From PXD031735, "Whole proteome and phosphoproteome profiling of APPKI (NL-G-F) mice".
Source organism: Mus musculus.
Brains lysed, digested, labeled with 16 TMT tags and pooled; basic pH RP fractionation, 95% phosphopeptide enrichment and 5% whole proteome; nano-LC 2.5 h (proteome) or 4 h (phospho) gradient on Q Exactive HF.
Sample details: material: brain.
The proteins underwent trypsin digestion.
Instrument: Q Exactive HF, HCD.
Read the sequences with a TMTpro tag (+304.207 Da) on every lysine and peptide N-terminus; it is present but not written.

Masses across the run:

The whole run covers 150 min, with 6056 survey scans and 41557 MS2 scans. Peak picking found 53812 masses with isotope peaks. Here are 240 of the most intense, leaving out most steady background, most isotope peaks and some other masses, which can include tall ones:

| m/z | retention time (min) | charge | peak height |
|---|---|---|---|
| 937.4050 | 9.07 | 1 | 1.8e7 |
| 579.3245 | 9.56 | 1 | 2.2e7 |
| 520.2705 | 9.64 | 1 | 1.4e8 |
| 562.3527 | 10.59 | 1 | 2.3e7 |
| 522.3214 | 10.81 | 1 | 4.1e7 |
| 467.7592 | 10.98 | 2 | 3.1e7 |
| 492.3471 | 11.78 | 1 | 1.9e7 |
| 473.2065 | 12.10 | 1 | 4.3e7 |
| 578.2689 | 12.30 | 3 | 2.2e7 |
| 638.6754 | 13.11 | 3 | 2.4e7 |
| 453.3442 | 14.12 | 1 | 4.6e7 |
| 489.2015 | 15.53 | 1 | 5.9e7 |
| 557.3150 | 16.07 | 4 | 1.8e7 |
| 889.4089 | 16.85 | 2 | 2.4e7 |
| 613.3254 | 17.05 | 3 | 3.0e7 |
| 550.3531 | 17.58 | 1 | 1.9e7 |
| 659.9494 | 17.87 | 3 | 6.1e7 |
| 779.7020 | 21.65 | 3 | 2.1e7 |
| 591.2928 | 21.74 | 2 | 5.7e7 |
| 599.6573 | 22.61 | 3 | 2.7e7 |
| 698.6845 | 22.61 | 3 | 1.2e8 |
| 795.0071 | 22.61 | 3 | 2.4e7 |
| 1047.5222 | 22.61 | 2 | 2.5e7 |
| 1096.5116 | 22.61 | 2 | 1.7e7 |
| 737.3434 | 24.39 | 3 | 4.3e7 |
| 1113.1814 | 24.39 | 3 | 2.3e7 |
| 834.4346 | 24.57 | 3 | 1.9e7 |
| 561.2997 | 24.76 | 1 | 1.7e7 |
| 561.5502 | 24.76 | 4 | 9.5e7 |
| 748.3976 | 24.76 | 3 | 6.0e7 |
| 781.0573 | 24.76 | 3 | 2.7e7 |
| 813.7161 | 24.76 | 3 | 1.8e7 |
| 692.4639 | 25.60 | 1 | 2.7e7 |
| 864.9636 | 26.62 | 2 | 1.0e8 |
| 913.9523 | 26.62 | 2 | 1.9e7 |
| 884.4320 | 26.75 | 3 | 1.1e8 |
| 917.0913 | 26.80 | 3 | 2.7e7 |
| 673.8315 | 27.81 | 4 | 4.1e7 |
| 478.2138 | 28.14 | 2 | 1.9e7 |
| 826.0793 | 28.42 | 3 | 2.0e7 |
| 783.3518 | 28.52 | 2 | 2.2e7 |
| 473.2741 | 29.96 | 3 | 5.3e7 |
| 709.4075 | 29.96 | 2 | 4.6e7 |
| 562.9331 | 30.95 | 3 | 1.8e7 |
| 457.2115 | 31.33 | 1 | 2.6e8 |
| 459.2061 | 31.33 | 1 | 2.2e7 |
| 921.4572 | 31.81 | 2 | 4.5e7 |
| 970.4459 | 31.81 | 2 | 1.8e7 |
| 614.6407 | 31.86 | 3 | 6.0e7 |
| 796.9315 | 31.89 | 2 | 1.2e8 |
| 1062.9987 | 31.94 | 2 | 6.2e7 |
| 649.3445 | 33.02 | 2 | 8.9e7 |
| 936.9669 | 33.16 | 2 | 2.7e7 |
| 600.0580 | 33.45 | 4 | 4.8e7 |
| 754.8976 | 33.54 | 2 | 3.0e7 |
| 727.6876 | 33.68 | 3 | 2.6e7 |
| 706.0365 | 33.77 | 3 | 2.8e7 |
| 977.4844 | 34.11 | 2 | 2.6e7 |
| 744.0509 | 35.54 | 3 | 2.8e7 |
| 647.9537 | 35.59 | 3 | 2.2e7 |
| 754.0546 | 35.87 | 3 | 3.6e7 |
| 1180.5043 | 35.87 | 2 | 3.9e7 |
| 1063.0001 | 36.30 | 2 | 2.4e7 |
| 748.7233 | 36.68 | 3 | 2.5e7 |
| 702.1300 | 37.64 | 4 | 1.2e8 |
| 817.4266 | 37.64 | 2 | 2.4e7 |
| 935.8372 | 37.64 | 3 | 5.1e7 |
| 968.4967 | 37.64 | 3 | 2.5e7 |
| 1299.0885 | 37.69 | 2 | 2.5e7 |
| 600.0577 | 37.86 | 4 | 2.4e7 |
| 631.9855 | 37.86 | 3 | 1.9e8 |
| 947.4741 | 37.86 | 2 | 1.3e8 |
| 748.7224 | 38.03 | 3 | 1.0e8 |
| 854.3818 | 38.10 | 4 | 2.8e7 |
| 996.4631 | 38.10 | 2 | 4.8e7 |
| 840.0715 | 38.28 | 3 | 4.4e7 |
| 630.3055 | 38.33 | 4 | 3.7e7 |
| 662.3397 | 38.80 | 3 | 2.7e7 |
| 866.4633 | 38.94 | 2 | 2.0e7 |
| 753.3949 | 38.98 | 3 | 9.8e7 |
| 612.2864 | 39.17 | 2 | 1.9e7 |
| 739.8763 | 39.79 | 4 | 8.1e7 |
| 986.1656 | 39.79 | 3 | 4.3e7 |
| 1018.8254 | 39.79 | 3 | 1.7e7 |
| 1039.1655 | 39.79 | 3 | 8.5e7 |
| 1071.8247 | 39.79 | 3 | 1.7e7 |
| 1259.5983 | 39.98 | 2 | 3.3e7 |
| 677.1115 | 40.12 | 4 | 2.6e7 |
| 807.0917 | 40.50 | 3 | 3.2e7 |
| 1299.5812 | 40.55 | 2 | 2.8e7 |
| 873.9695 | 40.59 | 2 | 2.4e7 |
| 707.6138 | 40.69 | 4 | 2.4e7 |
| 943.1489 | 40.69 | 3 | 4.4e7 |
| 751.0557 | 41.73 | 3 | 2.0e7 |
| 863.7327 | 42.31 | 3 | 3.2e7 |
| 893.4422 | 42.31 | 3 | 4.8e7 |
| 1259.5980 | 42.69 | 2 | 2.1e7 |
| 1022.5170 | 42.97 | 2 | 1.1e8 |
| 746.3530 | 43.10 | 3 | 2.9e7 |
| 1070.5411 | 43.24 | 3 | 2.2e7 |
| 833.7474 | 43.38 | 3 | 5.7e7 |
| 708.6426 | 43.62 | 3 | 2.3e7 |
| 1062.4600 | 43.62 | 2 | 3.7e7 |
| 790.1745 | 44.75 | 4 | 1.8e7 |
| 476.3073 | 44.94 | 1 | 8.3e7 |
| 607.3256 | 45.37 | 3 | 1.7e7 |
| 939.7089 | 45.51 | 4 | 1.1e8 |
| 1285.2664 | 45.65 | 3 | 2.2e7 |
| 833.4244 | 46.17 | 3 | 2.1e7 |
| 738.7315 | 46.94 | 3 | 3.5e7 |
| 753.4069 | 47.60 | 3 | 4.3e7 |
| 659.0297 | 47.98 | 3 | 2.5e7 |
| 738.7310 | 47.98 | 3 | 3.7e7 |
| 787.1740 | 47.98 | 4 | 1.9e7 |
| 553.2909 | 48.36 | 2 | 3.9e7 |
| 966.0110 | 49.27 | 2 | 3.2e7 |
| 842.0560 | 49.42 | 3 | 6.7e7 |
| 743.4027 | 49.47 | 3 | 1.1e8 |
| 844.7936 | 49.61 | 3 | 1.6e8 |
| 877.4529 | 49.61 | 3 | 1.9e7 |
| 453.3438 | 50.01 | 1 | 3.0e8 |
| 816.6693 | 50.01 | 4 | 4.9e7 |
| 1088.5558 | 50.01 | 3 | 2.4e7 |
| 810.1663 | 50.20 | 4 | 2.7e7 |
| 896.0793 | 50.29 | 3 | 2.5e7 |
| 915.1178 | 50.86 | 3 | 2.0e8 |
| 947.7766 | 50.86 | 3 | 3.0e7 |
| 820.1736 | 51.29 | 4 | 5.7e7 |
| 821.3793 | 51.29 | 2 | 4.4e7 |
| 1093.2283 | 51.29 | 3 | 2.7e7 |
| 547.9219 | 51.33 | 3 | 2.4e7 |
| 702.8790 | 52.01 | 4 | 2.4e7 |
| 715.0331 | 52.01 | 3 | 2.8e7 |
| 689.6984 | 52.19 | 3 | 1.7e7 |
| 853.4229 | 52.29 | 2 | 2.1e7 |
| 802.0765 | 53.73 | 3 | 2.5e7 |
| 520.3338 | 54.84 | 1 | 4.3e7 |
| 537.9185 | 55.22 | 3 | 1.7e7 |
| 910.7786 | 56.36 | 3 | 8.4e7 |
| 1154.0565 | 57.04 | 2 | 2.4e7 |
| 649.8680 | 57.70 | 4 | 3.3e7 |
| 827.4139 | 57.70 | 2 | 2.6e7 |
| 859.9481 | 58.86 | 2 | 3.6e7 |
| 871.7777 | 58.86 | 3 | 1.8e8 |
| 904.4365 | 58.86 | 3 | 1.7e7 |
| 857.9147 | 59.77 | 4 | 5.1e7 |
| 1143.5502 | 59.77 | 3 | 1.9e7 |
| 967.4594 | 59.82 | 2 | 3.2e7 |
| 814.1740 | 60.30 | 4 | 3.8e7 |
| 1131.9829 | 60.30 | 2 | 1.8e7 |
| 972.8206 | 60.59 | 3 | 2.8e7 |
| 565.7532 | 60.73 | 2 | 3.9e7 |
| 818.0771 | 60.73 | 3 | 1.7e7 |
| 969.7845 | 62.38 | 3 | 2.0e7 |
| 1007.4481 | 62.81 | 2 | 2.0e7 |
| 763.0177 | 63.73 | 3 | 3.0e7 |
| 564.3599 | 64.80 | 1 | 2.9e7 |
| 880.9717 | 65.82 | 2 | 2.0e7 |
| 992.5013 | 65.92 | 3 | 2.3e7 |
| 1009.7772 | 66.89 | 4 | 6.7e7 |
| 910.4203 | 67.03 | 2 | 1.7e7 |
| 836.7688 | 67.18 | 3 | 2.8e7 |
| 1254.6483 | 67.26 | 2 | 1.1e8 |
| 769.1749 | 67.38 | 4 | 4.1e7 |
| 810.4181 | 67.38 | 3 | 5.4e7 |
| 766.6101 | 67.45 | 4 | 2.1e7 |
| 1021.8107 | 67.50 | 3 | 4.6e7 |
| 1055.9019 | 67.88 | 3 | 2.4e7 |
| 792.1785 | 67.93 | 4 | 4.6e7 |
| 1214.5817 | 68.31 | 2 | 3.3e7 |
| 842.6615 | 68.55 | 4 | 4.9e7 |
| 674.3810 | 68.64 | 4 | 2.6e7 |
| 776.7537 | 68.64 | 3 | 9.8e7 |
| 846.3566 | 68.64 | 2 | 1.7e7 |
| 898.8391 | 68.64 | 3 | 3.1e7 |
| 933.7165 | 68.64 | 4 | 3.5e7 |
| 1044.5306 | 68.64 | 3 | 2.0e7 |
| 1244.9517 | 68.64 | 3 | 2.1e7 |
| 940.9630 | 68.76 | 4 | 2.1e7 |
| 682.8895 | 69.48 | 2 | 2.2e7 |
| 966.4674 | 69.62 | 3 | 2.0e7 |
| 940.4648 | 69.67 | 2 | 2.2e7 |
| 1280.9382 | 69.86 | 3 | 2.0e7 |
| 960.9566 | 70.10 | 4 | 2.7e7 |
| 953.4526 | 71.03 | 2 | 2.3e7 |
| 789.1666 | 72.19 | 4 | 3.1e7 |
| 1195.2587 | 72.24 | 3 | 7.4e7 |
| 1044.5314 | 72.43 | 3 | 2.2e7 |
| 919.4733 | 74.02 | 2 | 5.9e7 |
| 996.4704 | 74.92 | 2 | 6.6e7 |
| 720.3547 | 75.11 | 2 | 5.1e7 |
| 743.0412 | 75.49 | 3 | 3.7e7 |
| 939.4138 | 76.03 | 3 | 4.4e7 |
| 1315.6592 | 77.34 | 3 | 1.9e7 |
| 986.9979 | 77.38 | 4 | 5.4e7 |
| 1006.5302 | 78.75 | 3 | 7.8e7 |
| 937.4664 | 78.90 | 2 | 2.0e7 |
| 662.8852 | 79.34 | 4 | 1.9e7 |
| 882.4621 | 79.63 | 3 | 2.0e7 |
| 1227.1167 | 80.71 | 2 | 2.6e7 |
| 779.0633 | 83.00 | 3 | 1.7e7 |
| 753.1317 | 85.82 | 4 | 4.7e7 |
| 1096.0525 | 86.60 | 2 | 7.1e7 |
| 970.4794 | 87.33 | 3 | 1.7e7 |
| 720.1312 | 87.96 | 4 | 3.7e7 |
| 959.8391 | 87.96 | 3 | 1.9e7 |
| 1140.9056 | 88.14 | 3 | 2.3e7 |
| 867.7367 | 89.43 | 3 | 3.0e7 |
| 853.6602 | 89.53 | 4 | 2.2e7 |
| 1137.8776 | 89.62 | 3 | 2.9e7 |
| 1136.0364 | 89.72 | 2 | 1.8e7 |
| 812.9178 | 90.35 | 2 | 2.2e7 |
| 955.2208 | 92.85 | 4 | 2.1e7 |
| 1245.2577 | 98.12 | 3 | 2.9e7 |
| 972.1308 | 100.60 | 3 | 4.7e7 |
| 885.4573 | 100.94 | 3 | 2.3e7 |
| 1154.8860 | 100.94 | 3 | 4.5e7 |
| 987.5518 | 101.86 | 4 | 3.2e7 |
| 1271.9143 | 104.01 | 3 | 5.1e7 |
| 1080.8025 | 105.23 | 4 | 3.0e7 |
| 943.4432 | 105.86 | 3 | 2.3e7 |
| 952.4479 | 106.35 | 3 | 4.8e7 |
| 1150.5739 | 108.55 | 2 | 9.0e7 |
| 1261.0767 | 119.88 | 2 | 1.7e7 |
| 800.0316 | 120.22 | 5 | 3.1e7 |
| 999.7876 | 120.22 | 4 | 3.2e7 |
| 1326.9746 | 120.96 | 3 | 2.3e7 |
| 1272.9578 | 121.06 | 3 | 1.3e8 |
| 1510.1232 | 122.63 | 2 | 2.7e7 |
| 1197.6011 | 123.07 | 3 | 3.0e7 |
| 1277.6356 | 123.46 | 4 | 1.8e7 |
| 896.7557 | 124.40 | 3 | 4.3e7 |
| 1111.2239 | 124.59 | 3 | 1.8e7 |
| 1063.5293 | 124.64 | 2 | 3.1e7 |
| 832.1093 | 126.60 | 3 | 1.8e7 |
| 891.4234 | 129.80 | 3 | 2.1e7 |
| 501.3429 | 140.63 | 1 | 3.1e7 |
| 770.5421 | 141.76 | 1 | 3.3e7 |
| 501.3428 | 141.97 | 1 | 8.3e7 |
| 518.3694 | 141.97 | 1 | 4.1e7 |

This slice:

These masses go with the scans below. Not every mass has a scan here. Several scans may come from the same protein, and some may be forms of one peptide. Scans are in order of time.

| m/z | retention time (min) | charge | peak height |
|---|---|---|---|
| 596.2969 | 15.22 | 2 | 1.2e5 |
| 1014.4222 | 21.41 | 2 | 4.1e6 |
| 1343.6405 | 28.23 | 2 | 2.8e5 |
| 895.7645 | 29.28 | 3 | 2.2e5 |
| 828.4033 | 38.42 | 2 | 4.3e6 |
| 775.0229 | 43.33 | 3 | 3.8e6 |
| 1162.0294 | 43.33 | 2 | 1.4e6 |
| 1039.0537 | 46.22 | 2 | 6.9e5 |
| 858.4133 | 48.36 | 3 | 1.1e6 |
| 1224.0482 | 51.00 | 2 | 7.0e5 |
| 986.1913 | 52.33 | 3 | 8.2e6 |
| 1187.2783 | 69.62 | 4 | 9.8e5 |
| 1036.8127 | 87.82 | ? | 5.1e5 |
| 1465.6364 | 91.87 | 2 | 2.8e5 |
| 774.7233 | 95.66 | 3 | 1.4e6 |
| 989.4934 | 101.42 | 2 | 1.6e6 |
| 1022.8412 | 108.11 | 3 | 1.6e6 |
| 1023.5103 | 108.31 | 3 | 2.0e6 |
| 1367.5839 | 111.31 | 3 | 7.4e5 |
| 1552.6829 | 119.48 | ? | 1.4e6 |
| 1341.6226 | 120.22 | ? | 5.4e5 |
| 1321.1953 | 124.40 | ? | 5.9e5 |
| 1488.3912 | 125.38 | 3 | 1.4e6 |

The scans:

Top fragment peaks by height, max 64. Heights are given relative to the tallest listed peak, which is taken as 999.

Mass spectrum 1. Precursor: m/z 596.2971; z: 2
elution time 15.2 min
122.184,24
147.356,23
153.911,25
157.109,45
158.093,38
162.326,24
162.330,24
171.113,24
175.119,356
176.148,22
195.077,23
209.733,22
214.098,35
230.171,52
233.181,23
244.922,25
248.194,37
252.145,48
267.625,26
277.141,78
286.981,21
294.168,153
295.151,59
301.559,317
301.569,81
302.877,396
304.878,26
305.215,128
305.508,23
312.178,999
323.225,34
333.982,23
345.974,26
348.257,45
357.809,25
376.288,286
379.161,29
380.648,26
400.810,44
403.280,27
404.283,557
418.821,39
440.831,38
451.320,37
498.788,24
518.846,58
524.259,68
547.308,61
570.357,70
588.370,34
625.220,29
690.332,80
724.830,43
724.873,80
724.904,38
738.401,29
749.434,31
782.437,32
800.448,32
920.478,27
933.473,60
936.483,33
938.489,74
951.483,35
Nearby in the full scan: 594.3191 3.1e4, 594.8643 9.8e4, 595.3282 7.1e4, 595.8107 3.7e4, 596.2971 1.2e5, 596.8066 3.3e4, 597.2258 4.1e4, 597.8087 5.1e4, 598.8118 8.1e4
Ion assignments: 175.119 = y(1) +R; 312.178 = y(2) +H; 524.259 = y(4) +PD; 404.283 = b(1) +V; 157.109 = y(1)-H2O; 158.093 = y(1)-NH3; 294.168 = y(2)-H2O; 295.151 = y(2)-NH3; 690.332 = y(6)-H3PO4; 570.357 = b(3)-H3PO4; 782.437 = b(5)-H3PO4; 376.288 = a(1); 547.308 = precursor-H3PO4++; 305.215 = cleaved tag
Best candidate: VPS[Phospho]PDHR (toss-up)
From: Pre-mRNA-splicing factor 38A (Prpf38a, Q4FK66), if the peptide is right

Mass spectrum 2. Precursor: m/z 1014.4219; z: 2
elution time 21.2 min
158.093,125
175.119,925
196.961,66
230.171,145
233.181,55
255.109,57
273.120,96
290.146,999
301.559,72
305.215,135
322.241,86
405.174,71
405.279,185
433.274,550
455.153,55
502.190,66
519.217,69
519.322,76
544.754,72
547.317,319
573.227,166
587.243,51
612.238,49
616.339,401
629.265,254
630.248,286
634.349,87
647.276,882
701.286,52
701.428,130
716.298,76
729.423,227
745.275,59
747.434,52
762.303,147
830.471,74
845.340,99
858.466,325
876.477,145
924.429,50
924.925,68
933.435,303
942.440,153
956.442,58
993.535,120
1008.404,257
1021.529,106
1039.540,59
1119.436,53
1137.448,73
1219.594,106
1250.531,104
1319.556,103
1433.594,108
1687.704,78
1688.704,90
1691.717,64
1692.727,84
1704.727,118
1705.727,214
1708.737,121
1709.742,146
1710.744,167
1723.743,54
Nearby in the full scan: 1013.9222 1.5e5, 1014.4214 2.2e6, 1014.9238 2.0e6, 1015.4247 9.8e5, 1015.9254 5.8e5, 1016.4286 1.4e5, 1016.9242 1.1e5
Ion assignments: 175.119 = y(1) +R; 290.146 = y(2) +D; 405.174 = y(3) +D; 519.217 = y(4) +N; 647.276 = y(5) +Q; 762.303 = y(6) +D; 433.274 = b(1) +Q; 547.317 = b(2) +N; 956.442 = b(5) +S[Phospho]LE; 158.093 = y(1)-NH3; 273.120 = y(2)-NH3; 502.190 = y(4)-NH3; 629.265 = y(5)-H2O; 630.248 = y(5)-NH3; 745.275 = y(6)-NH3; 845.340 = y(7)-CH4SO; 1008.404 = y(8)-CH4SO; 1137.448 = y(9)-CH4SO; 1250.531 = y(10)-CH4SO; 616.339 = b(3)-H3PO4; 729.423 = b(4)-H3PO4; 858.466 = b(5)-H3PO4; 1021.529 = b(6)-H3PO4; 405.279 = a(1); 519.322 = a(2); 305.215 = cleaved tag
Best candidate: QNS[Phospho]LEYM[Oxidation]DQNDDR (very likely) or QNSLEY[Phospho]M[Oxidation]DQNDDR (long shot)
The peaks do not settle the modification site.
From: Hepatic and glial cell adhesion molecule (Hepacam, Q640R3)

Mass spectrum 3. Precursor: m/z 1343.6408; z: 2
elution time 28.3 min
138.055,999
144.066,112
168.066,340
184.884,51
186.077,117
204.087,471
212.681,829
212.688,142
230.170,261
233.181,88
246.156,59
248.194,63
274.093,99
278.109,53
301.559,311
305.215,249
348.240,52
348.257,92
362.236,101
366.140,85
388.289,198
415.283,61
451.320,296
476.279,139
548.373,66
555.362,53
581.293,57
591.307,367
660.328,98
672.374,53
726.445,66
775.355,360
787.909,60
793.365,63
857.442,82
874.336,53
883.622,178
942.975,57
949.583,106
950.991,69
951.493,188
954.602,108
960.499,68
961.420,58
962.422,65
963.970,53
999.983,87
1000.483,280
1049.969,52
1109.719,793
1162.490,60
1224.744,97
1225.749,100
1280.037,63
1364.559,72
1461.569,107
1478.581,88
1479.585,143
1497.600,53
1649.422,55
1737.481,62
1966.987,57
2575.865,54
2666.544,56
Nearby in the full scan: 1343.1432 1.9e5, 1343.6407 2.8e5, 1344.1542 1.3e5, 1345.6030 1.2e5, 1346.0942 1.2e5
Ion assignments: 451.320 = y(1) +K; 883.622 = y(2) +K; 1109.719 = y(4) +PE; 1224.744 = y(5) +D; 362.236 = b(1) +G; 476.279 = b(2) +N; 591.307 = b(3) +D; 660.328 = b(4)-H3PO4; 775.355 = b(5)-H3PO4; 961.420 = b(7)-H3PO4; 1478.581 = b(12)-H3PO4; 305.215 = cleaved tag; 962.422 = b(7)-H3PO4 isotope; 1225.749 = y(5) isotope; 1479.585 = b(12)-H3PO4 isotope
Best candidate: GNDS[Phospho]DGEAESDDPEKK via the M+1 peak (likely) or GNDSDGEAES[Phospho]DDPEKK via the M+1 peak (long shot)
The peaks do not settle the modification site.
From: Vacuolar protein sorting-associated protein 4B (Vps4b, P46467)

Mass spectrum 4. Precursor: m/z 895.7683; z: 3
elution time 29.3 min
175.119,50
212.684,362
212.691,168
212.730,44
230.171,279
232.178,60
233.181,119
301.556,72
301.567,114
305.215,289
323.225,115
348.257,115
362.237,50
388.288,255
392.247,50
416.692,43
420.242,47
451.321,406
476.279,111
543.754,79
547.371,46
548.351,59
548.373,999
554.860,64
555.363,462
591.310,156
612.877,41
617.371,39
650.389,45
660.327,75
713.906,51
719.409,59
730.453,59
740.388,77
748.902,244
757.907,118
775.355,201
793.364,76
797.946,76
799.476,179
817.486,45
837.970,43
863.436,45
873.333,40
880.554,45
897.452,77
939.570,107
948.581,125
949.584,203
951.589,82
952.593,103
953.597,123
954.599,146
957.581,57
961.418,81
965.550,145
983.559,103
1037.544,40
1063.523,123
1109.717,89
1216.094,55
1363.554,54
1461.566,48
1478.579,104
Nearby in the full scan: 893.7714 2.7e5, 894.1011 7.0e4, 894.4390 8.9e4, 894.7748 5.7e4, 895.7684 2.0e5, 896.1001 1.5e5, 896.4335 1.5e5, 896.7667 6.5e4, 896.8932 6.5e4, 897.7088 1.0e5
Ion assignments: 451.321 = y(1) +K; 1109.717 = y(4) +PEK; 555.363 = y(4)++; 612.877 = y(5)++ +D; 713.906 = y(7)++ +SD; 362.237 = b(1) +G; 476.279 = b(2) +N; 591.310 = b(3) +D; 873.333 = b(5) +S[Phospho]D; 660.327 = b(4)-H3PO4; 775.355 = b(5)-H3PO4; 961.418 = b(7)-H3PO4; 1363.554 = b(11)-H3PO4; 1478.579 = b(12)-H3PO4; 305.215 = cleaved tag
Best candidate: GNDS[Phospho]DGEAESDDPEKK (very likely)
From: Vacuolar protein sorting-associated protein 4B (Vps4b, P46467)

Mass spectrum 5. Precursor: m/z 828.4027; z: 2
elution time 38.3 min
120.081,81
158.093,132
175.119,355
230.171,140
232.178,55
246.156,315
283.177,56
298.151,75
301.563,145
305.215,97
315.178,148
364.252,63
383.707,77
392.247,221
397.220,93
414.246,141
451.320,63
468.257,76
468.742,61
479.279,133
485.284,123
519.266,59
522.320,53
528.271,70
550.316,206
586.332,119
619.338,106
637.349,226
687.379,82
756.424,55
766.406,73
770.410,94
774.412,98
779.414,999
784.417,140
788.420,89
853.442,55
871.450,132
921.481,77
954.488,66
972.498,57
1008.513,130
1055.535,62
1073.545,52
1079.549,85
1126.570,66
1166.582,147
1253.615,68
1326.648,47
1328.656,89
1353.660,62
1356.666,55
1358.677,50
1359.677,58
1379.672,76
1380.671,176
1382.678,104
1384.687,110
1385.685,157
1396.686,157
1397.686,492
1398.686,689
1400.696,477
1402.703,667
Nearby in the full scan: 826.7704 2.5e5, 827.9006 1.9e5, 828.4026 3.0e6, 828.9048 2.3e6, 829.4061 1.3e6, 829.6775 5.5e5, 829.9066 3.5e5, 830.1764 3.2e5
Ion assignments: 175.119 = y(1) +R; 246.156 = y(2) +A; 392.247 = b(1) +S; 479.279 = b(2) +S; 550.316 = b(3) +A; 637.349 = b(4) +S; 784.417 = b(5) +F; 871.450 = b(6) +S; 972.498 = b(7) +T; 1073.545 = b(8) +T; 158.093 = y(1)-NH3; 315.178 = y(3)-H3PO4; 414.246 = y(4)-H3PO4; 485.284 = y(5)-H3PO4; 586.332 = y(6)-H3PO4; 687.379 = y(7)-H3PO4; 774.412 = y(8)-H3PO4; 921.481 = y(9)-H3PO4; 1008.513 = y(10)-H3PO4; 1079.549 = y(11)-H3PO4; 1166.582 = y(12)-H3PO4; 619.338 = b(4)-H2O; 766.406 = b(5)-H2O; 853.442 = b(6)-H2O; 954.488 = b(7)-H2O; 1055.535 = b(8)-H2O; 1126.570 = b(9)-H2O; 364.252 = a(1); 522.320 = a(3); 756.424 = a(5); 779.414 = precursor-H3PO4++; 120.081 = F immonium; 305.215 = cleaved tag
Best candidate: SSASFSTTAVS[Phospho]AR (near certain)
From: Syntaxin-binding protein 1 (Stxbp1, O08599)

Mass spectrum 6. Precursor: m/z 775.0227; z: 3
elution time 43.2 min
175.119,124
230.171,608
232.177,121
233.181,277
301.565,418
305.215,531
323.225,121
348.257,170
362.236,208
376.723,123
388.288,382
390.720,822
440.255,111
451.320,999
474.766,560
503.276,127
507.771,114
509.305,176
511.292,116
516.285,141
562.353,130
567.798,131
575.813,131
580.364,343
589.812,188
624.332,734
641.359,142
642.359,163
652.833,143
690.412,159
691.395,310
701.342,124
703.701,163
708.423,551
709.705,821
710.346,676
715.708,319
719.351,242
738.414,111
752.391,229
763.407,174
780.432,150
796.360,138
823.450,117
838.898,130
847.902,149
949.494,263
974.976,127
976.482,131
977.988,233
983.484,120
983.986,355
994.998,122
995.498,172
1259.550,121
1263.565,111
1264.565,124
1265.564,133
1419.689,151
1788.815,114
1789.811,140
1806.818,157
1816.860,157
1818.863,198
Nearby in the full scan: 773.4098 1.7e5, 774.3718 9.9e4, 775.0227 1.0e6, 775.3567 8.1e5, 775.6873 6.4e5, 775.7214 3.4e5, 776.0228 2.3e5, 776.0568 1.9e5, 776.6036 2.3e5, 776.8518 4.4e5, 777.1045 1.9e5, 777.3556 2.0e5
Ion assignments: 451.320 = y(1) +K; 580.364 = y(2) +E; 708.423 = y(3) +Q; 823.450 = y(4) +D; 362.236 = b(1) +G; 509.305 = b(2) +F; 624.332 = b(3) +D; 780.432 = b(4) +R; 390.720 = b(4)++; 440.255 = b(5)++ +V; 562.353 = y(2)-H2O; 690.412 = y(3)-H2O; 691.395 = y(3)-NH3; 949.494 = y(6)-H3PO4; 763.407 = b(4)-NH3; 474.766 = b(6)-H3PO4++; 589.812 = b(8)-H3PO4++; 305.215 = cleaved tag
Best candidate: GFDRVS[Phospho]TEGS[Phospho]DQEK (very likely) or GFDRVST[Phospho]EGS[Phospho]DQEK (long shot)
The peaks do not settle the modification site.
From: Peptidyl-glycine alpha-amidating monooxygenase (Pam, P97467)

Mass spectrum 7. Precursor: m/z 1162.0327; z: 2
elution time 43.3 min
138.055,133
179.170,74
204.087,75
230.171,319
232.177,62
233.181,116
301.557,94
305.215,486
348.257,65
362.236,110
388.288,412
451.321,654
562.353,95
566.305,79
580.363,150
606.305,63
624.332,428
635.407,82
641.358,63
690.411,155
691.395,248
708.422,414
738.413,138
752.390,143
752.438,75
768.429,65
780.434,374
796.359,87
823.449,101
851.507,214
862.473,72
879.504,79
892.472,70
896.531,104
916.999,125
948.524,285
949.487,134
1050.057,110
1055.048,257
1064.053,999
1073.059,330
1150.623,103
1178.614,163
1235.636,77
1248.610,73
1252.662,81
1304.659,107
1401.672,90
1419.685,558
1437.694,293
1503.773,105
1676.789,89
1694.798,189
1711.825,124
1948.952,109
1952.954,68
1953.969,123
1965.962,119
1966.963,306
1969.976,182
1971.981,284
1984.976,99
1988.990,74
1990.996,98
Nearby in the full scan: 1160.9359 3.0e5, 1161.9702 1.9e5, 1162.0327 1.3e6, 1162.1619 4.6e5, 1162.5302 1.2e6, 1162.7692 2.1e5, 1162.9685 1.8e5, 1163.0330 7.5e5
Same neutral mass as scan 6, in a different charge state and at about the same time. The peaks in common include that scan's b(1), b(3), b(4), y(1), y(2), y(3) and y(4).
Ion assignments: 451.321 = y(1) +K; 580.363 = y(2) +E; 708.422 = y(3) +Q; 823.449 = y(4) +D; 362.236 = b(1) +G; 624.332 = b(3) +FD; 780.434 = b(4) +R; 879.504 = b(5) +V; 562.353 = y(2)-H2O; 690.411 = y(3)-H2O; 691.395 = y(3)-NH3; 892.472 = y(5)-H3PO4; 949.487 = y(6)-H3PO4; 862.473 = b(5)-NH3; 948.524 = b(6)-H3PO4; 1178.614 = b(8)-H3PO4; 1235.636 = b(9)-H3PO4; 752.438 = a(4); 851.507 = a(5); 305.215 = cleaved tag
Best candidate: GFDRVS[Phospho]TEGS[Phospho]DQEK (likely) or GFDRVST[Phospho]EGS[Phospho]DQEK (long shot)
The peaks do not settle the modification site.
From: Peptidyl-glycine alpha-amidating monooxygenase (Pam, P97467)

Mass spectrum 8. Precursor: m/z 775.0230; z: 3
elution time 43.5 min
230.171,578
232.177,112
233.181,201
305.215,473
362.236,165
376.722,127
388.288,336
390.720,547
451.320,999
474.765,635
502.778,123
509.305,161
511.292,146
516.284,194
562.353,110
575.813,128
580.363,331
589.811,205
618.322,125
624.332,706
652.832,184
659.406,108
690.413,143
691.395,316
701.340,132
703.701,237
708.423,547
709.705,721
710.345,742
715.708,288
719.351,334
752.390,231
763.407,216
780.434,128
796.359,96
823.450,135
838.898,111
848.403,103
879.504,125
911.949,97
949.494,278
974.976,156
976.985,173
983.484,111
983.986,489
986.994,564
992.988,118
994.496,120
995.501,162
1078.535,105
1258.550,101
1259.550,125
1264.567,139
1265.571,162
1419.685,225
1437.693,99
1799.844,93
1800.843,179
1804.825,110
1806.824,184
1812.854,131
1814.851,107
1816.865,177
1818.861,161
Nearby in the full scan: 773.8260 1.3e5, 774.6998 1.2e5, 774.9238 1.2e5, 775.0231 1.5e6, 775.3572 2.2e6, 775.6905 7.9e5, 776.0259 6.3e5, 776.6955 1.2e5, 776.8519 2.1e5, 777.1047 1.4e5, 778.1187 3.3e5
Same precursor as scan 6 and at about the same time. The peaks in common include scan 6's b(2), b(3), b(4), b(4)++, y(1), y(2), y(3) and y(4).
Ion assignments: 451.320 = y(1) +K; 580.363 = y(2) +E; 708.423 = y(3) +Q; 823.450 = y(4) +D; 362.236 = b(1) +G; 509.305 = b(2) +F; 624.332 = b(3) +D; 780.434 = b(4) +R; 390.720 = b(4)++; 879.504 = b(5) +V; 562.353 = y(2)-H2O; 690.413 = y(3)-H2O; 691.395 = y(3)-NH3; 949.494 = y(6)-H3PO4; 1078.535 = y(7)-H3PO4; 763.407 = b(4)-NH3; 474.765 = b(6)-H3PO4++; 589.811 = b(8)-H3PO4++; 618.322 = b(9)-H3PO4++; 305.215 = cleaved tag
Best candidate: GFDRVS[Phospho]TEGS[Phospho]DQEK (very likely) or GFDRVST[Phospho]EGS[Phospho]DQEK (long shot)
The peaks do not settle the modification site.
From: Peptidyl-glycine alpha-amidating monooxygenase (Pam, P97467)

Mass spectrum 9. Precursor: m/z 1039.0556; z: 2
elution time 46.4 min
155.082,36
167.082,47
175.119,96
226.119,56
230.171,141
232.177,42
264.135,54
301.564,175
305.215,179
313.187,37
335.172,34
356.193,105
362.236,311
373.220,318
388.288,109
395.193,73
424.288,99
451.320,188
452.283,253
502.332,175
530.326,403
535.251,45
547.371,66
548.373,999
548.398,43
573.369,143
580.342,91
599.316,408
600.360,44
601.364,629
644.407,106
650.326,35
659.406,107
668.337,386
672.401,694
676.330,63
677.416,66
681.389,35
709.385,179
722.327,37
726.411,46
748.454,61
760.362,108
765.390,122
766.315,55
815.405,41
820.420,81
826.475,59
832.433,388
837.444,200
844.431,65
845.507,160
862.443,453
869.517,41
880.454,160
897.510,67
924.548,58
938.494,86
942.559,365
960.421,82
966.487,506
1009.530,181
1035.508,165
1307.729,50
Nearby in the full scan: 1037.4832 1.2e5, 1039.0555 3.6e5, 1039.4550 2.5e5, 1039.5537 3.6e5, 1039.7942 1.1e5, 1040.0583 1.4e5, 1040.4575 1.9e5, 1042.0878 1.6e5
Ion assignments: 451.320 = y(1) +K; 548.373 = y(2) +P; 677.416 = y(3) +E; 748.454 = y(4) +A; 845.507 = y(5) +P; 942.559 = y(6) +P; 362.236 = b(1) +G; 530.326 = b(3) +PA; 601.364 = b(4) +A; 672.401 = b(5) +A; 826.475 = b(7) +PG; 897.510 = b(8) +A; 659.406 = y(3)-H2O; 924.548 = y(6)-H2O; 1307.729 = y(11)-H3PO4; 765.390 = y(13)-H2O++; 502.332 = a(3); 573.369 = a(4); 644.407 = a(5); 869.517 = a(8); 155.082 = internal PG; 226.119 = internal APG; 395.193 = internal PPAE; 305.215 = cleaved tag
Best candidate: GPAAAPGAAS[Phospho]PPAEPK (near certain)
From: Ubiquilin-2 (Ubqln2, Q9QZM0)

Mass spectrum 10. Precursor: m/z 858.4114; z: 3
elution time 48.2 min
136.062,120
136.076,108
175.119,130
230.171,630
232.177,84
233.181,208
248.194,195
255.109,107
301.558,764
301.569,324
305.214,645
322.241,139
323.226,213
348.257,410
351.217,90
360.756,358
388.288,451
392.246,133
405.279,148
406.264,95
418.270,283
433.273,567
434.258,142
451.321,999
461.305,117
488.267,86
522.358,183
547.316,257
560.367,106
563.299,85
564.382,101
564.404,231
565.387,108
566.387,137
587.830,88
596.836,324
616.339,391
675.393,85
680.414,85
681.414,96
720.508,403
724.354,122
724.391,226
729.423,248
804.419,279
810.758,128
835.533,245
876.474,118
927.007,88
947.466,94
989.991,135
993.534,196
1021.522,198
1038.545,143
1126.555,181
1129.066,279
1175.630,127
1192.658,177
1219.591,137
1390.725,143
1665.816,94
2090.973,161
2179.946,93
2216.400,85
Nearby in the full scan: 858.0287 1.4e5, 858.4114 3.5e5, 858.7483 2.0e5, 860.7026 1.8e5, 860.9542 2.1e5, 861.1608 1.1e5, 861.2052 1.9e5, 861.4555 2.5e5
Compared with scan 2, the neutral mass is about 545.38 Da heavier. Recurring here: scan 2's b(1) and b(2). Moved by the same mass: that scan's y(1) to 720.508 (y(3) here), y(2) to 835.533 (y(4) here), y(5) to 1192.658 (y(7) here).
Ion assignments: 451.321 = y(1) +K; 564.404 = y(2) +L; 720.508 = y(3) +R; 360.756 = y(3)++; 835.533 = y(4) +D; 418.270 = y(4)++; 1192.658 = y(7) +QND; 596.836 = y(7)++; 433.273 = b(1) +Q; 547.316 = b(2) +N; 1175.630 = y(7)-NH3; 587.830 = y(7)-H2O++; 1390.725 = y(9)-CH4SO; 616.339 = b(3)-H3PO4; 729.423 = b(4)-H3PO4; 1021.522 = b(6)-H3PO4; 405.279 = a(1); 136.076 = Y immonium; 305.214 = cleaved tag
Best candidate: QNS[Phospho]LEYM[Oxidation]DQNDDRLK (very likely) or QNSLEY[Phospho]M[Oxidation]DQNDDRLK (long shot)
The peaks do not settle the modification site.
From: Hepatic and glial cell adhesion molecule (Hepacam, Q640R3)

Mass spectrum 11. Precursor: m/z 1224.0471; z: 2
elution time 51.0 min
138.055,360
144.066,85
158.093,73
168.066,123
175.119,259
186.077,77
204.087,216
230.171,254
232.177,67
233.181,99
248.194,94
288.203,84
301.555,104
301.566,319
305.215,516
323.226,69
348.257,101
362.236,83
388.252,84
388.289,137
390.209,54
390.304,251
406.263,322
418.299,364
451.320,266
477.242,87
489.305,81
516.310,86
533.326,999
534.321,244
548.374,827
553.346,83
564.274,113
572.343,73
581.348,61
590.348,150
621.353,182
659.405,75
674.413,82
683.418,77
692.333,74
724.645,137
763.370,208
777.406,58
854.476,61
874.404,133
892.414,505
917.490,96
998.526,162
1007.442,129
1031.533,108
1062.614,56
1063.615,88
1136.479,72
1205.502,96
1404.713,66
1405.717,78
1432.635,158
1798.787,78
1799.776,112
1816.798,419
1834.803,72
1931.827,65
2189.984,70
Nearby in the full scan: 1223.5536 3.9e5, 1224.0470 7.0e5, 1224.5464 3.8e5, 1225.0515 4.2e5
Ion assignments: 175.119 = y(1) +R; 390.209 = y(3) +SQ; 477.242 = y(4) +S; 564.274 = y(5) +S; 692.333 = y(6) +Q; 763.370 = y(7) +A; 892.414 = y(8) +E; 1007.442 = y(9) +D; 1136.479 = y(10) +E; 418.299 = b(1) +L; 533.326 = b(2) +D; 590.348 = b(3) +G; 917.490 = b(6) +PTE; 1031.533 = b(7) +N; 158.093 = y(1)-NH3; 874.404 = y(8)-H2O; 1205.502 = y(11)-H3PO4; 1432.635 = y(13)-H3PO4; 1816.798 = y(17)-H3PO4; 1931.827 = y(18)-H3PO4; 572.343 = b(3)-H2O; 390.304 = a(1); 305.215 = cleaved tag
Best candidate: LDGPTENIS[Phospho]EDEAQSSSQR (near certain)
From: La ribonucleoprotein 1B (Larp1b, F6U5V1)

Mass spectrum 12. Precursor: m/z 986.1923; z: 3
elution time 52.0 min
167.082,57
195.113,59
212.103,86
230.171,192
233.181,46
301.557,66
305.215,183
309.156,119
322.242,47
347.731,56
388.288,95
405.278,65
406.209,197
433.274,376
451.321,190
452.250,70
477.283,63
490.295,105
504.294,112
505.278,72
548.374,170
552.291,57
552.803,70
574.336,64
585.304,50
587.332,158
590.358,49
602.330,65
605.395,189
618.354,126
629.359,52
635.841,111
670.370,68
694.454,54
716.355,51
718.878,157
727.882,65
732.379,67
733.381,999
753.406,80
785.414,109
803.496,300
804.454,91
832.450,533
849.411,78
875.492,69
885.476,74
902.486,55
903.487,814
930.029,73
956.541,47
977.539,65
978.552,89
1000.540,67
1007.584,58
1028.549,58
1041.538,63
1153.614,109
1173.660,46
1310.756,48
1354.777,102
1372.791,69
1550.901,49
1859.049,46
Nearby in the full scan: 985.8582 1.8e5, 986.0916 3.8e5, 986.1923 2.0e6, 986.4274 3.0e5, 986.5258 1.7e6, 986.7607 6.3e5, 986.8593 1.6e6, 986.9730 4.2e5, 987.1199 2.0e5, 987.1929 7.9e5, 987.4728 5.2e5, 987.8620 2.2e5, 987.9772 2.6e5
Ion assignments: 451.321 = y(1) +K; 548.374 = y(2) +P; 605.395 = y(3) +G; 803.496 = y(5) +PT; 433.274 = b(1) +Q; 490.295 = b(2) +G; 618.354 = b(3) +Q; 733.381 = b(4) +D; 832.450 = b(5) +V; 903.487 = b(6) +A; 1000.540 = b(7) +P; 1354.777 = y(10)-H3PO4; 1550.901 = y(12)-H3PO4; 1859.049 = y(15)-H3PO4; 930.029 = y(15)-H3PO4++; 978.552 = y(16)-H3PO4++; 716.355 = b(4)-NH3; 885.476 = b(6)-H2O; 1028.549 = b(17)-H3PO4++; 405.278 = a(1); 590.358 = a(3); 804.454 = a(5); 875.492 = a(6); 195.113 = internal PP; 212.103 = internal PN; 309.156 = internal PPN; 406.209 = internal PPPN; 505.278 = internal PPNPV; 602.330 = internal PPPNPV; 305.215 = cleaved tag
Best candidate: QGQDVAPPPNPVPQRTS[Phospho]PTGPK (very likely) or QGQDVAPPPNPVPQRT[Phospho]SPTGPK (long shot)
The peaks do not settle the modification site.
From: Microtubule-associated protein RP/EB family member 3 (Mapre3, D3Z6G3)

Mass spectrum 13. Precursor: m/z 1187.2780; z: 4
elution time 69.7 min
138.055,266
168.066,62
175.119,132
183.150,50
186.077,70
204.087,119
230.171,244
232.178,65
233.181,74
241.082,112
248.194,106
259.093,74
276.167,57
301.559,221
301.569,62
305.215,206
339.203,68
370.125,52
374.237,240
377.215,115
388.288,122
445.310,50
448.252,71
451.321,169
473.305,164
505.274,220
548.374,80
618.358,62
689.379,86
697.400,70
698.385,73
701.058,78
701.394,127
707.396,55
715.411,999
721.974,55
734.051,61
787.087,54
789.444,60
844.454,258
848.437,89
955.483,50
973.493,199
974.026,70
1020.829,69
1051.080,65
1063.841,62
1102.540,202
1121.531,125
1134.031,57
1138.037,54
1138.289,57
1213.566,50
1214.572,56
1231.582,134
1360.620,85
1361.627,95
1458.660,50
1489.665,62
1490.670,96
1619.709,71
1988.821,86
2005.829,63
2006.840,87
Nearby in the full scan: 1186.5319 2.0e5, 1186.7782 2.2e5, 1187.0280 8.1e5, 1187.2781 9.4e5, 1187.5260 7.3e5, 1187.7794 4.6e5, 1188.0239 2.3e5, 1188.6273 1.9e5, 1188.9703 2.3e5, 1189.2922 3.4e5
Ion assignments: 175.119 = y(1) +R; 276.167 = y(2) +T; 377.215 = y(3) +T; 448.252 = y(4) +A; 505.274 = y(5) +G; 618.358 = y(6) +L; 715.411 = y(7) +P; 844.454 = y(8) +E; 973.493 = y(9) +E; 1102.540 = y(10) +E; 1231.582 = y(11) +E; 1360.620 = y(12) +E; 1489.665 = y(13) +E; 2005.829 = y(17); 697.400 = y(7)-H2O; 698.385 = y(7)-NH3; 955.483 = y(9)-H2O; 1213.566 = y(11)-H2O; 1988.821 = y(17)-NH3; 473.305 = b(2)-H3PO4; 689.379 = b(4)-H3PO4; 1121.531 = b(8)-H3PO4; 1051.080 = b(11)-H3PO4++; 1361.627 = b(15)-NH3++; 1490.670 = b(17)-NH3++; 1619.709 = b(19)-NH3++; 2006.840 = b(25)-NH3++; 241.082 = internal EE-H2O; 259.093 = internal EE; 339.203 = internal PLGA; 305.215 = cleaved tag; 1214.572 = y(11)-H2O isotope
Best candidate: S[Phospho]VSETSEDKKDEES[Phospho]DEEEEEEEEEEPLGATTR via the M+2 peak (likely) or SVSETS[Phospho]EDKKDEES[Phospho]DEEEEEEEEEEPLGATTR via the M+2 peak (long shot) or SVSET[Phospho]SEDKKDEES[Phospho]DEEEEEEEEEEPLGATTR via the M+2 peak (long shot)
The peaks do not settle the modification site.
From: Biorientation of chromosomes in cell division protein 1-like 1 (Bod1l, E9Q6J5)

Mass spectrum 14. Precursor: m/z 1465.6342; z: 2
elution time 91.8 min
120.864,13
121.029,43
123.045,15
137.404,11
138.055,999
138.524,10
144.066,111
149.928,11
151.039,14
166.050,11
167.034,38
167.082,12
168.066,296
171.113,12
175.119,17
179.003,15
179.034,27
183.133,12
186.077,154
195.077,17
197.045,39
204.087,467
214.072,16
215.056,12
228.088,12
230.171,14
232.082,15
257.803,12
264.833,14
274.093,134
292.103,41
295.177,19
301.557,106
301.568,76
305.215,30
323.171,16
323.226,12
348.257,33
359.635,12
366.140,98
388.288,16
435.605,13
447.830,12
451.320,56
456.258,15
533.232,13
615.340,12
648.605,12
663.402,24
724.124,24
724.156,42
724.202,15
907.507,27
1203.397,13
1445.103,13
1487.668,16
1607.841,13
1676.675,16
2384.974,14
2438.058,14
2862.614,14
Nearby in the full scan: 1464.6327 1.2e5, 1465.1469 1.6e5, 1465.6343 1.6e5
Ion assignments: no ion series assigned
Best candidate: unknown

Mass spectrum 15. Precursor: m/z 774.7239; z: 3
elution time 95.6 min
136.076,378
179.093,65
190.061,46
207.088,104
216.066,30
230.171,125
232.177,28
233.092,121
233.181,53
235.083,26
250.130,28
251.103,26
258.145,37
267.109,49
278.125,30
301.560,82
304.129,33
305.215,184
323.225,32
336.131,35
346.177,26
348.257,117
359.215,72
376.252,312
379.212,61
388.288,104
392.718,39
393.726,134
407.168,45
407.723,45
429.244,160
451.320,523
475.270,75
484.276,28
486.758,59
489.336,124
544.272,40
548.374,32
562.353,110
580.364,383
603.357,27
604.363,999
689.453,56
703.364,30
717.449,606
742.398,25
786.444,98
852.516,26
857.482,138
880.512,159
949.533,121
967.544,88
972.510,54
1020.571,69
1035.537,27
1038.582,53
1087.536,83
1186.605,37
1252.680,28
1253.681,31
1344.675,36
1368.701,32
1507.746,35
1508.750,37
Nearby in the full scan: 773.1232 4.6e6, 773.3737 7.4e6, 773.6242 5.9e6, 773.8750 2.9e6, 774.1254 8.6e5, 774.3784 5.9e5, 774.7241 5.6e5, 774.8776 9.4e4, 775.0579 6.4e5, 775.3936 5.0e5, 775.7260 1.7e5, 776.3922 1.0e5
Ion assignments: 451.320 = y(1) +K; 580.364 = y(2) +E; 359.215 = y(3)++ +H; 376.252 = b(1) +A; 489.336 = b(2) +L; 604.363 = b(3) +D; 717.449 = b(4) +I; 880.512 = b(5) +Y; 967.544 = b(6) +S; 1038.582 = b(7) +A; 1252.680 = b(9) +VD; 562.353 = y(2)-H2O; 786.444 = y(4)-H3PO4; 393.726 = y(4)-H3PO4++; 857.482 = y(5)-H3PO4; 429.244 = y(5)-H3PO4++; 972.510 = y(6)-H3PO4; 486.758 = y(6)-H3PO4++; 1087.536 = y(7)-H3PO4; 544.272 = y(7)-H3PO4++; 1186.605 = y(8)-H3PO4; 1344.675 = y(10)-H3PO4; 949.533 = b(6)-H2O; 1020.571 = b(7)-H2O; 348.257 = a(1); 689.453 = a(4); 852.516 = a(5); 233.092 = internal YS-H2O; 251.103 = internal YS; 258.145 = internal SAV; 267.109 = internal HE; 136.076 = Y immonium; 305.215 = cleaved tag; 1253.681 = b(9) isotope
Best candidate: ALDIYSAVDDAS[Phospho]HEK (near certain)
From: Cocaine- and amphetamine-regulated transcript protein (Cartpt, P56388)

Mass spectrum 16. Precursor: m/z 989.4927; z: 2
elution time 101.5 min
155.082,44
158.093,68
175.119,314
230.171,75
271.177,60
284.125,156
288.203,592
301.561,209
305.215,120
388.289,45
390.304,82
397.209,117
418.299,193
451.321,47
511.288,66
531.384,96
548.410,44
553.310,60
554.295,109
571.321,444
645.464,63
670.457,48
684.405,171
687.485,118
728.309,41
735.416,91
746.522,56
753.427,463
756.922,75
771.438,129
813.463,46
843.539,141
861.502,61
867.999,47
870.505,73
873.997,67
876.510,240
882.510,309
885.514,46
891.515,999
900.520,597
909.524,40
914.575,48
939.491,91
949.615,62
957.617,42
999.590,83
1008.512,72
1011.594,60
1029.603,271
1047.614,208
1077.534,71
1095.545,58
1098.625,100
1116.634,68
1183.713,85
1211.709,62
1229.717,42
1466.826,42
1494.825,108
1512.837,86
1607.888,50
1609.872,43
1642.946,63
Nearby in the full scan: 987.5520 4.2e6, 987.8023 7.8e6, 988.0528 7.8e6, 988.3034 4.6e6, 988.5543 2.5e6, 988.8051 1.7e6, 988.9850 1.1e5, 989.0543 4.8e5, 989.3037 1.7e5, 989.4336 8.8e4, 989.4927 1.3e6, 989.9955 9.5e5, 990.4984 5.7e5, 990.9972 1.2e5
Ion assignments: 175.119 = y(1) +R; 288.203 = y(2) +L; 571.321 = y(5) +PGE; 684.405 = y(6) +L; 418.299 = b(1) +L; 531.384 = b(2) +L; 687.485 = b(3) +R; 158.093 = y(1)-NH3; 271.177 = y(2)-NH3; 553.310 = y(5)-H2O; 554.295 = y(5)-NH3; 753.427 = y(7)-H3PO4; 939.491 = y(9)-H3PO4; 670.457 = b(3)-NH3; 843.539 = b(5)-H3PO4; 914.575 = b(6)-H3PO4; 1029.603 = b(7)-H3PO4; 390.304 = a(1); 284.125 = internal PGE; 397.209 = internal LPGE; 305.215 = cleaved tag
Best candidate: LLRSS[Phospho]ADS[Phospho]LPGELR (likely) or LLRS[Phospho]SADS[Phospho]LPGELR (long shot)
The peaks do not settle the modification site.
From: Nuclear receptor coactivator 5 (Ncoa5, B7ZC24)

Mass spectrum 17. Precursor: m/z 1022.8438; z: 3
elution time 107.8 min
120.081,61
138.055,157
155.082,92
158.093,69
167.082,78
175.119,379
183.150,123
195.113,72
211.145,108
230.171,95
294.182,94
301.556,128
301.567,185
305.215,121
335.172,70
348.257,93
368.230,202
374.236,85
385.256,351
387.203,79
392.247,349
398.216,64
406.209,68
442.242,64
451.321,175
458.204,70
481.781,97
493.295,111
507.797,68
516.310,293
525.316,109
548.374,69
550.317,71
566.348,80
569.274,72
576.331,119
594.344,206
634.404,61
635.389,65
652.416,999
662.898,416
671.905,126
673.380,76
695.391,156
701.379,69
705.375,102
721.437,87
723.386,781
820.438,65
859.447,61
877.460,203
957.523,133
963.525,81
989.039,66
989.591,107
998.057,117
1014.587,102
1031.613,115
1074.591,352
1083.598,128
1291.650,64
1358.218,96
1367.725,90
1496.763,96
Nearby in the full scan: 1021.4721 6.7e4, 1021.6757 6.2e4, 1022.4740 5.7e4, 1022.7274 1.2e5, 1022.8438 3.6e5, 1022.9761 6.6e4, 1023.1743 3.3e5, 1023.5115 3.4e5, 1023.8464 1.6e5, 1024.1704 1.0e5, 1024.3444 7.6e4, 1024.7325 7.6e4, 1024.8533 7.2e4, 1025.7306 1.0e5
Ion assignments: 175.119 = y(1) +R; 385.256 = y(3) +PI; 652.416 = y(6) +PGL; 392.247 = b(1) +S; 493.295 = b(2) +T; 594.344 = b(3) +T; 723.386 = b(4) +E; 820.438 = b(5) +P; 877.460 = b(6) +G; 1291.650 = b(10); 158.093 = y(1)-NH3; 368.230 = y(3)-NH3; 635.389 = y(6)-NH3; 721.437 = y(7)-H3PO4; 1031.613 = y(10)-H3PO4; 516.310 = y(10)-H3PO4++; 662.898 = y(13)-H3PO4++; 576.331 = b(3)-H2O; 705.375 = b(4)-H2O; 859.447 = b(6)-H2O; 566.348 = a(3); 695.391 = a(4); 155.082 = internal PG; 183.150 = internal LP-CO; 195.113 = internal PP; 211.145 = internal LP; 294.182 = internal PPV; 406.209 = internal PGPPG; 569.274 = internal PGPPGY; 305.215 = cleaved tag
Best candidate: STTEPGPPGYSVS[Phospho]PPVPGRS[Phospho]PGLPIR (likely) or STTEPGPPGYS[Phospho]VSPPVPGRS[Phospho]PGLPIR (long shot)
The peaks do not settle the modification site.
From: Hepatic and glial cell adhesion molecule (Hepacam, Q640R3)

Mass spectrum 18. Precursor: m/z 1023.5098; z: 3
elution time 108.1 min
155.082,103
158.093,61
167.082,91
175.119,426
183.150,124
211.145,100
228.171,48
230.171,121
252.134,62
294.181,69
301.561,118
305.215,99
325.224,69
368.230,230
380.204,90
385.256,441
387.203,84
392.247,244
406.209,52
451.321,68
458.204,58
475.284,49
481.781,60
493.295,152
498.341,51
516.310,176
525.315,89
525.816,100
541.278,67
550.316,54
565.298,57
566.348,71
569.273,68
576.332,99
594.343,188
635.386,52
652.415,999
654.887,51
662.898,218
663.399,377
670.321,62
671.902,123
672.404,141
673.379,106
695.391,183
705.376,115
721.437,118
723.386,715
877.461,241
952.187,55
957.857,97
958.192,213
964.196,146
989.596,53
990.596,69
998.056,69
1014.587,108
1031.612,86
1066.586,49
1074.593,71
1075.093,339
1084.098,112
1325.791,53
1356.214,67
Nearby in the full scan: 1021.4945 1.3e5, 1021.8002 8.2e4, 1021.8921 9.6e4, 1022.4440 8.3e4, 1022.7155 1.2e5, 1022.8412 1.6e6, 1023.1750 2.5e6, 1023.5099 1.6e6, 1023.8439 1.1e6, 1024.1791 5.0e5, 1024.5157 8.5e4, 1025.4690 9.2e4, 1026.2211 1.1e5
Ion assignments: 175.119 = y(1) +R; 385.256 = y(3) +PI; 498.341 = y(4) +L; 652.415 = y(6) +PG; 565.298 = y(10)++; 392.247 = b(1) +S; 493.295 = b(2) +T; 594.343 = b(3) +T; 723.386 = b(4) +E; 877.461 = b(6) +PG; 158.093 = y(1)-NH3; 368.230 = y(3)-NH3; 635.386 = y(6)-NH3; 721.437 = y(7)-H3PO4; 1031.612 = y(10)-H3PO4; 516.310 = y(10)-H3PO4++; 662.898 = y(13)-H3PO4++; 475.284 = b(2)-H2O; 576.332 = b(3)-H2O; 705.376 = b(4)-H2O; 566.348 = a(3); 695.391 = a(4); 155.082 = internal PG; 183.150 = internal LP-CO; 211.145 = internal LP; 252.134 = internal PGP; 294.181 = internal PPV; 406.209 = internal PGPPG; 569.273 = internal PGPPGY; 305.215 = cleaved tag; 663.399 = y(13)-H3PO4++ isotope
Best candidate: STTEPGPPGYSVS[Phospho]PPVPGRS[Phospho]PGLPIR via the M+2 peak (likely) or STTEPGPPGYS[Phospho]VSPPVPGRS[Phospho]PGLPIR via the M+2 peak (long shot) or STTEPGPPGY[Phospho]SVSPPVPGRS[Phospho]PGLPIR via the M+2 peak (long shot)
The peaks do not settle the modification site.
From: Hepatic and glial cell adhesion molecule (Hepacam, Q640R3)

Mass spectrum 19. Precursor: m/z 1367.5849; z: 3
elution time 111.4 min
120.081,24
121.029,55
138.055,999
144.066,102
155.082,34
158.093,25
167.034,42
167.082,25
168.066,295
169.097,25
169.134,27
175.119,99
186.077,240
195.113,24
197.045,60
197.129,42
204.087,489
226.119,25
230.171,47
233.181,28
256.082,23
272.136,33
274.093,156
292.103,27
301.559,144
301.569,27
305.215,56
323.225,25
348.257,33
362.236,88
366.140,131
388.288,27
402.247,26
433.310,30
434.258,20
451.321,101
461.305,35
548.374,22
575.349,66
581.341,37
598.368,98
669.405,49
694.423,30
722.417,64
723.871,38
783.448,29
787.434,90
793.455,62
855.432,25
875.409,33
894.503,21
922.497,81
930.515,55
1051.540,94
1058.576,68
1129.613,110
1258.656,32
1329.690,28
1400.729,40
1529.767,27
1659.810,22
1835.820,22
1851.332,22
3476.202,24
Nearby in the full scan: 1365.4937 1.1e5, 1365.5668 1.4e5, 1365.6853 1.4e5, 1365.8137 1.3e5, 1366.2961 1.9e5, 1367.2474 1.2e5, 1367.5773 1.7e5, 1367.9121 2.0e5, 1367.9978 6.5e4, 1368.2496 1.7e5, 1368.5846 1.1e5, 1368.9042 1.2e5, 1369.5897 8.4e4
Ion assignments: 175.119 = y(1) +R; 402.247 = y(3) +IN; 598.368 = y(5) +PV; 669.405 = y(6) +A; 783.448 = y(7) +N; 930.515 = y(8) +F; 1058.576 = y(10) +GA; 1129.613 = y(11) +A; 1258.656 = y(12) +E; 1329.690 = y(13) +A; 1400.729 = y(14) +A; 1529.767 = y(15) +E; 362.236 = b(1) +G; 461.305 = b(2) +V; 575.349 = b(3) +N; 722.417 = b(4) +F; 793.455 = b(5) +A; 922.497 = b(6) +E; 1051.540 = b(7) +E; 158.093 = y(1)-NH3; 272.136 = y(2)-NH3; 581.341 = y(5)-NH3; 433.310 = a(2); 694.423 = a(4); 894.503 = a(6); 120.081 = F immonium; 305.215 = cleaved tag
Best candidate: GVNFAEEPMRS[Phospho]DS[Phospho]ENGEEEEAAEAGAFNAPVINR (very likely)
From: cAMP-dependent protein kinase type II-beta regulatory subunit (Prkar2b, P31324)

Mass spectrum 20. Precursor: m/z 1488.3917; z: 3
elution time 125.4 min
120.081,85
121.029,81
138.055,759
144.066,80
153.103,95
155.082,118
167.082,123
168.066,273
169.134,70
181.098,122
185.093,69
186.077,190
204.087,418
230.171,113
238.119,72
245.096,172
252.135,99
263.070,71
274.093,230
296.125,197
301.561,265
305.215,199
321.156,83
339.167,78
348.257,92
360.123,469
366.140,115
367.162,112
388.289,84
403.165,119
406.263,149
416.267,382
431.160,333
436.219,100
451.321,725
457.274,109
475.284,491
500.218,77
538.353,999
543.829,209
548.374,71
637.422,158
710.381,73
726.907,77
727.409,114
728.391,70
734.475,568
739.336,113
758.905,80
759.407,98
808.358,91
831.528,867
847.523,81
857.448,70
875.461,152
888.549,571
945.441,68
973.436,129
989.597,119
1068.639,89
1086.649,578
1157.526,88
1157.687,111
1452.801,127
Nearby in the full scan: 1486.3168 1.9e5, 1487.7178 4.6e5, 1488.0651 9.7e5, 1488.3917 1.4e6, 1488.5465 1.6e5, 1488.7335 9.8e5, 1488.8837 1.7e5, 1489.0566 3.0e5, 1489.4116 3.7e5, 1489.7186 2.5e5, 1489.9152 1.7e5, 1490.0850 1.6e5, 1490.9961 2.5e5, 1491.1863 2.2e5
Ion assignments: 451.321 = y(1) +K; 538.353 = y(2) +S; 637.422 = y(3) +V; 734.475 = y(4) +P; 831.528 = y(5) +P; 416.267 = y(5)++; 888.549 = y(6) +G; 989.597 = y(7) +T; 1086.649 = y(8) +P; 543.829 = y(8)++; 1157.687 = y(9) +A; 710.381 = y(11)++ +M[Oxidation]D; 758.905 = y(12)++ +P; 406.263 = b(1) +T; 1068.639 = y(8)-H2O; 1452.801 = y(12)-CH4SO; 726.907 = y(12)-CH4SO++; 475.284 = b(2)-H3PO4; 739.336 = b(4)-H2O; 973.436 = b(6)-H2O; 1157.526 = b(8)-H2O; 155.082 = internal PG; 167.082 = internal PS-H2O; 185.093 = internal PS; 245.096 = internal PM[Oxidation]; 252.135 = internal PPG; 263.070 = internal M[Oxidation]D; 339.167 = internal PGPS; 360.123 = internal PM[Oxidation]D; 431.160 = internal PM[Oxidation]DA; 436.219 = internal PPGPS; 120.081 = F immonium; 305.215 = cleaved tag; 727.409 = y(12)-CH4SO++ isotope; 759.407 = y(12)++ isotope
Best candidate: TS[Phospho]PSSFPSPSTQPPGPSWTATFDTVPM[Oxidation]DAPTGPPVSK via the M+2 peak (very likely)
From: Serine/threonine-protein phosphatase 6 regulatory subunit 1 (Ppp6r1, Q7TSI3)

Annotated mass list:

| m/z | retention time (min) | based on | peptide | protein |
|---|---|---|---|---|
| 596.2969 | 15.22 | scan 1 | VPS[Phospho]PDHR (uncertain) | Prpf38a, if the peptide is right |
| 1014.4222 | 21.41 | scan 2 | QNS[Phospho]LEYM[Oxidation]DQNDDR (site uncertain) | Hepacam |
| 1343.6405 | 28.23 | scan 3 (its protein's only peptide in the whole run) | GNDS[Phospho]DGEAESDDPEKK via the M+1 peak (site uncertain) | Vps4b (rests on one peptide) |
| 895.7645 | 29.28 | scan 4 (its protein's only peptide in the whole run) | GNDS[Phospho]DGEAESDDPEKK | Vps4b (rests on one peptide) |
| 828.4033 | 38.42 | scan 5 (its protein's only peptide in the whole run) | SSASFSTTAVS[Phospho]AR | Stxbp1 (rests on one peptide) |
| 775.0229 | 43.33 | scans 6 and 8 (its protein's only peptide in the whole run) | GFDRVS[Phospho]TEGS[Phospho]DQEK (site uncertain) | Pam (rests on one peptide) |
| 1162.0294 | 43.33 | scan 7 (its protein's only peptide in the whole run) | GFDRVS[Phospho]TEGS[Phospho]DQEK (site uncertain) | Pam (rests on one peptide) |
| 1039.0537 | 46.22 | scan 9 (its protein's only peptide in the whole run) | GPAAAPGAAS[Phospho]PPAEPK | Ubqln2 (rests on one peptide) |
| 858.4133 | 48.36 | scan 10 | QNS[Phospho]LEYM[Oxidation]DQNDDRLK (site uncertain) | Hepacam |
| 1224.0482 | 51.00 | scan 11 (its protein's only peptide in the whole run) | LDGPTENIS[Phospho]EDEAQSSSQR | Larp1b (rests on one peptide) |
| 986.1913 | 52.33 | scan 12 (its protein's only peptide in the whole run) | QGQDVAPPPNPVPQRTS[Phospho]PTGPK (site uncertain) | Mapre3 (rests on one peptide) |
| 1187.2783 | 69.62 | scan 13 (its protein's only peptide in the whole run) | S[Phospho]VSETSEDKKDEES[Phospho]DEEEEEEEEEEPLGATTR via the M+2 peak (site uncertain) | Bod1l (rests on one peptide) |
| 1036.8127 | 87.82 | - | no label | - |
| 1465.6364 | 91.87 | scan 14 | no label | - |
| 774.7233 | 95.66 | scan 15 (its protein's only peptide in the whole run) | ALDIYSAVDDAS[Phospho]HEK | Cartpt (rests on one peptide) |
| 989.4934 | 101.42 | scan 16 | LLRSS[Phospho]ADS[Phospho]LPGELR (site uncertain) | Ncoa5 |
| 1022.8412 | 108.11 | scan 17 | STTEPGPPGYSVS[Phospho]PPVPGRS[Phospho]PGLPIR (site uncertain) | Hepacam |
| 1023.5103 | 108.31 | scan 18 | STTEPGPPGYSVS[Phospho]PPVPGRS[Phospho]PGLPIR via the M+2 peak (site uncertain) | Hepacam |
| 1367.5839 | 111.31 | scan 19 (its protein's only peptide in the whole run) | GVNFAEEPMRS[Phospho]DS[Phospho]ENGEEEEAAEAGAFNAPVINR | Prkar2b (rests on one peptide) |
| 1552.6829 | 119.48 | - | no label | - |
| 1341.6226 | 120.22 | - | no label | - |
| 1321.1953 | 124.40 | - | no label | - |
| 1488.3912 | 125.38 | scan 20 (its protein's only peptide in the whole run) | TS[Phospho]PSSFPSPSTQPPGPSWTATFDTVPM[Oxidation]DAPTGPPVSK via the M+2 peak | Ppp6r1 (rests on one peptide) |

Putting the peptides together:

- Scans 2, 10, 17 and 18: 3 peptides of Hepatic and glial cell adhesion molecule (Hepacam, Q640R3). These scans cover residues 278-292 and 333-358 of its 418 residues.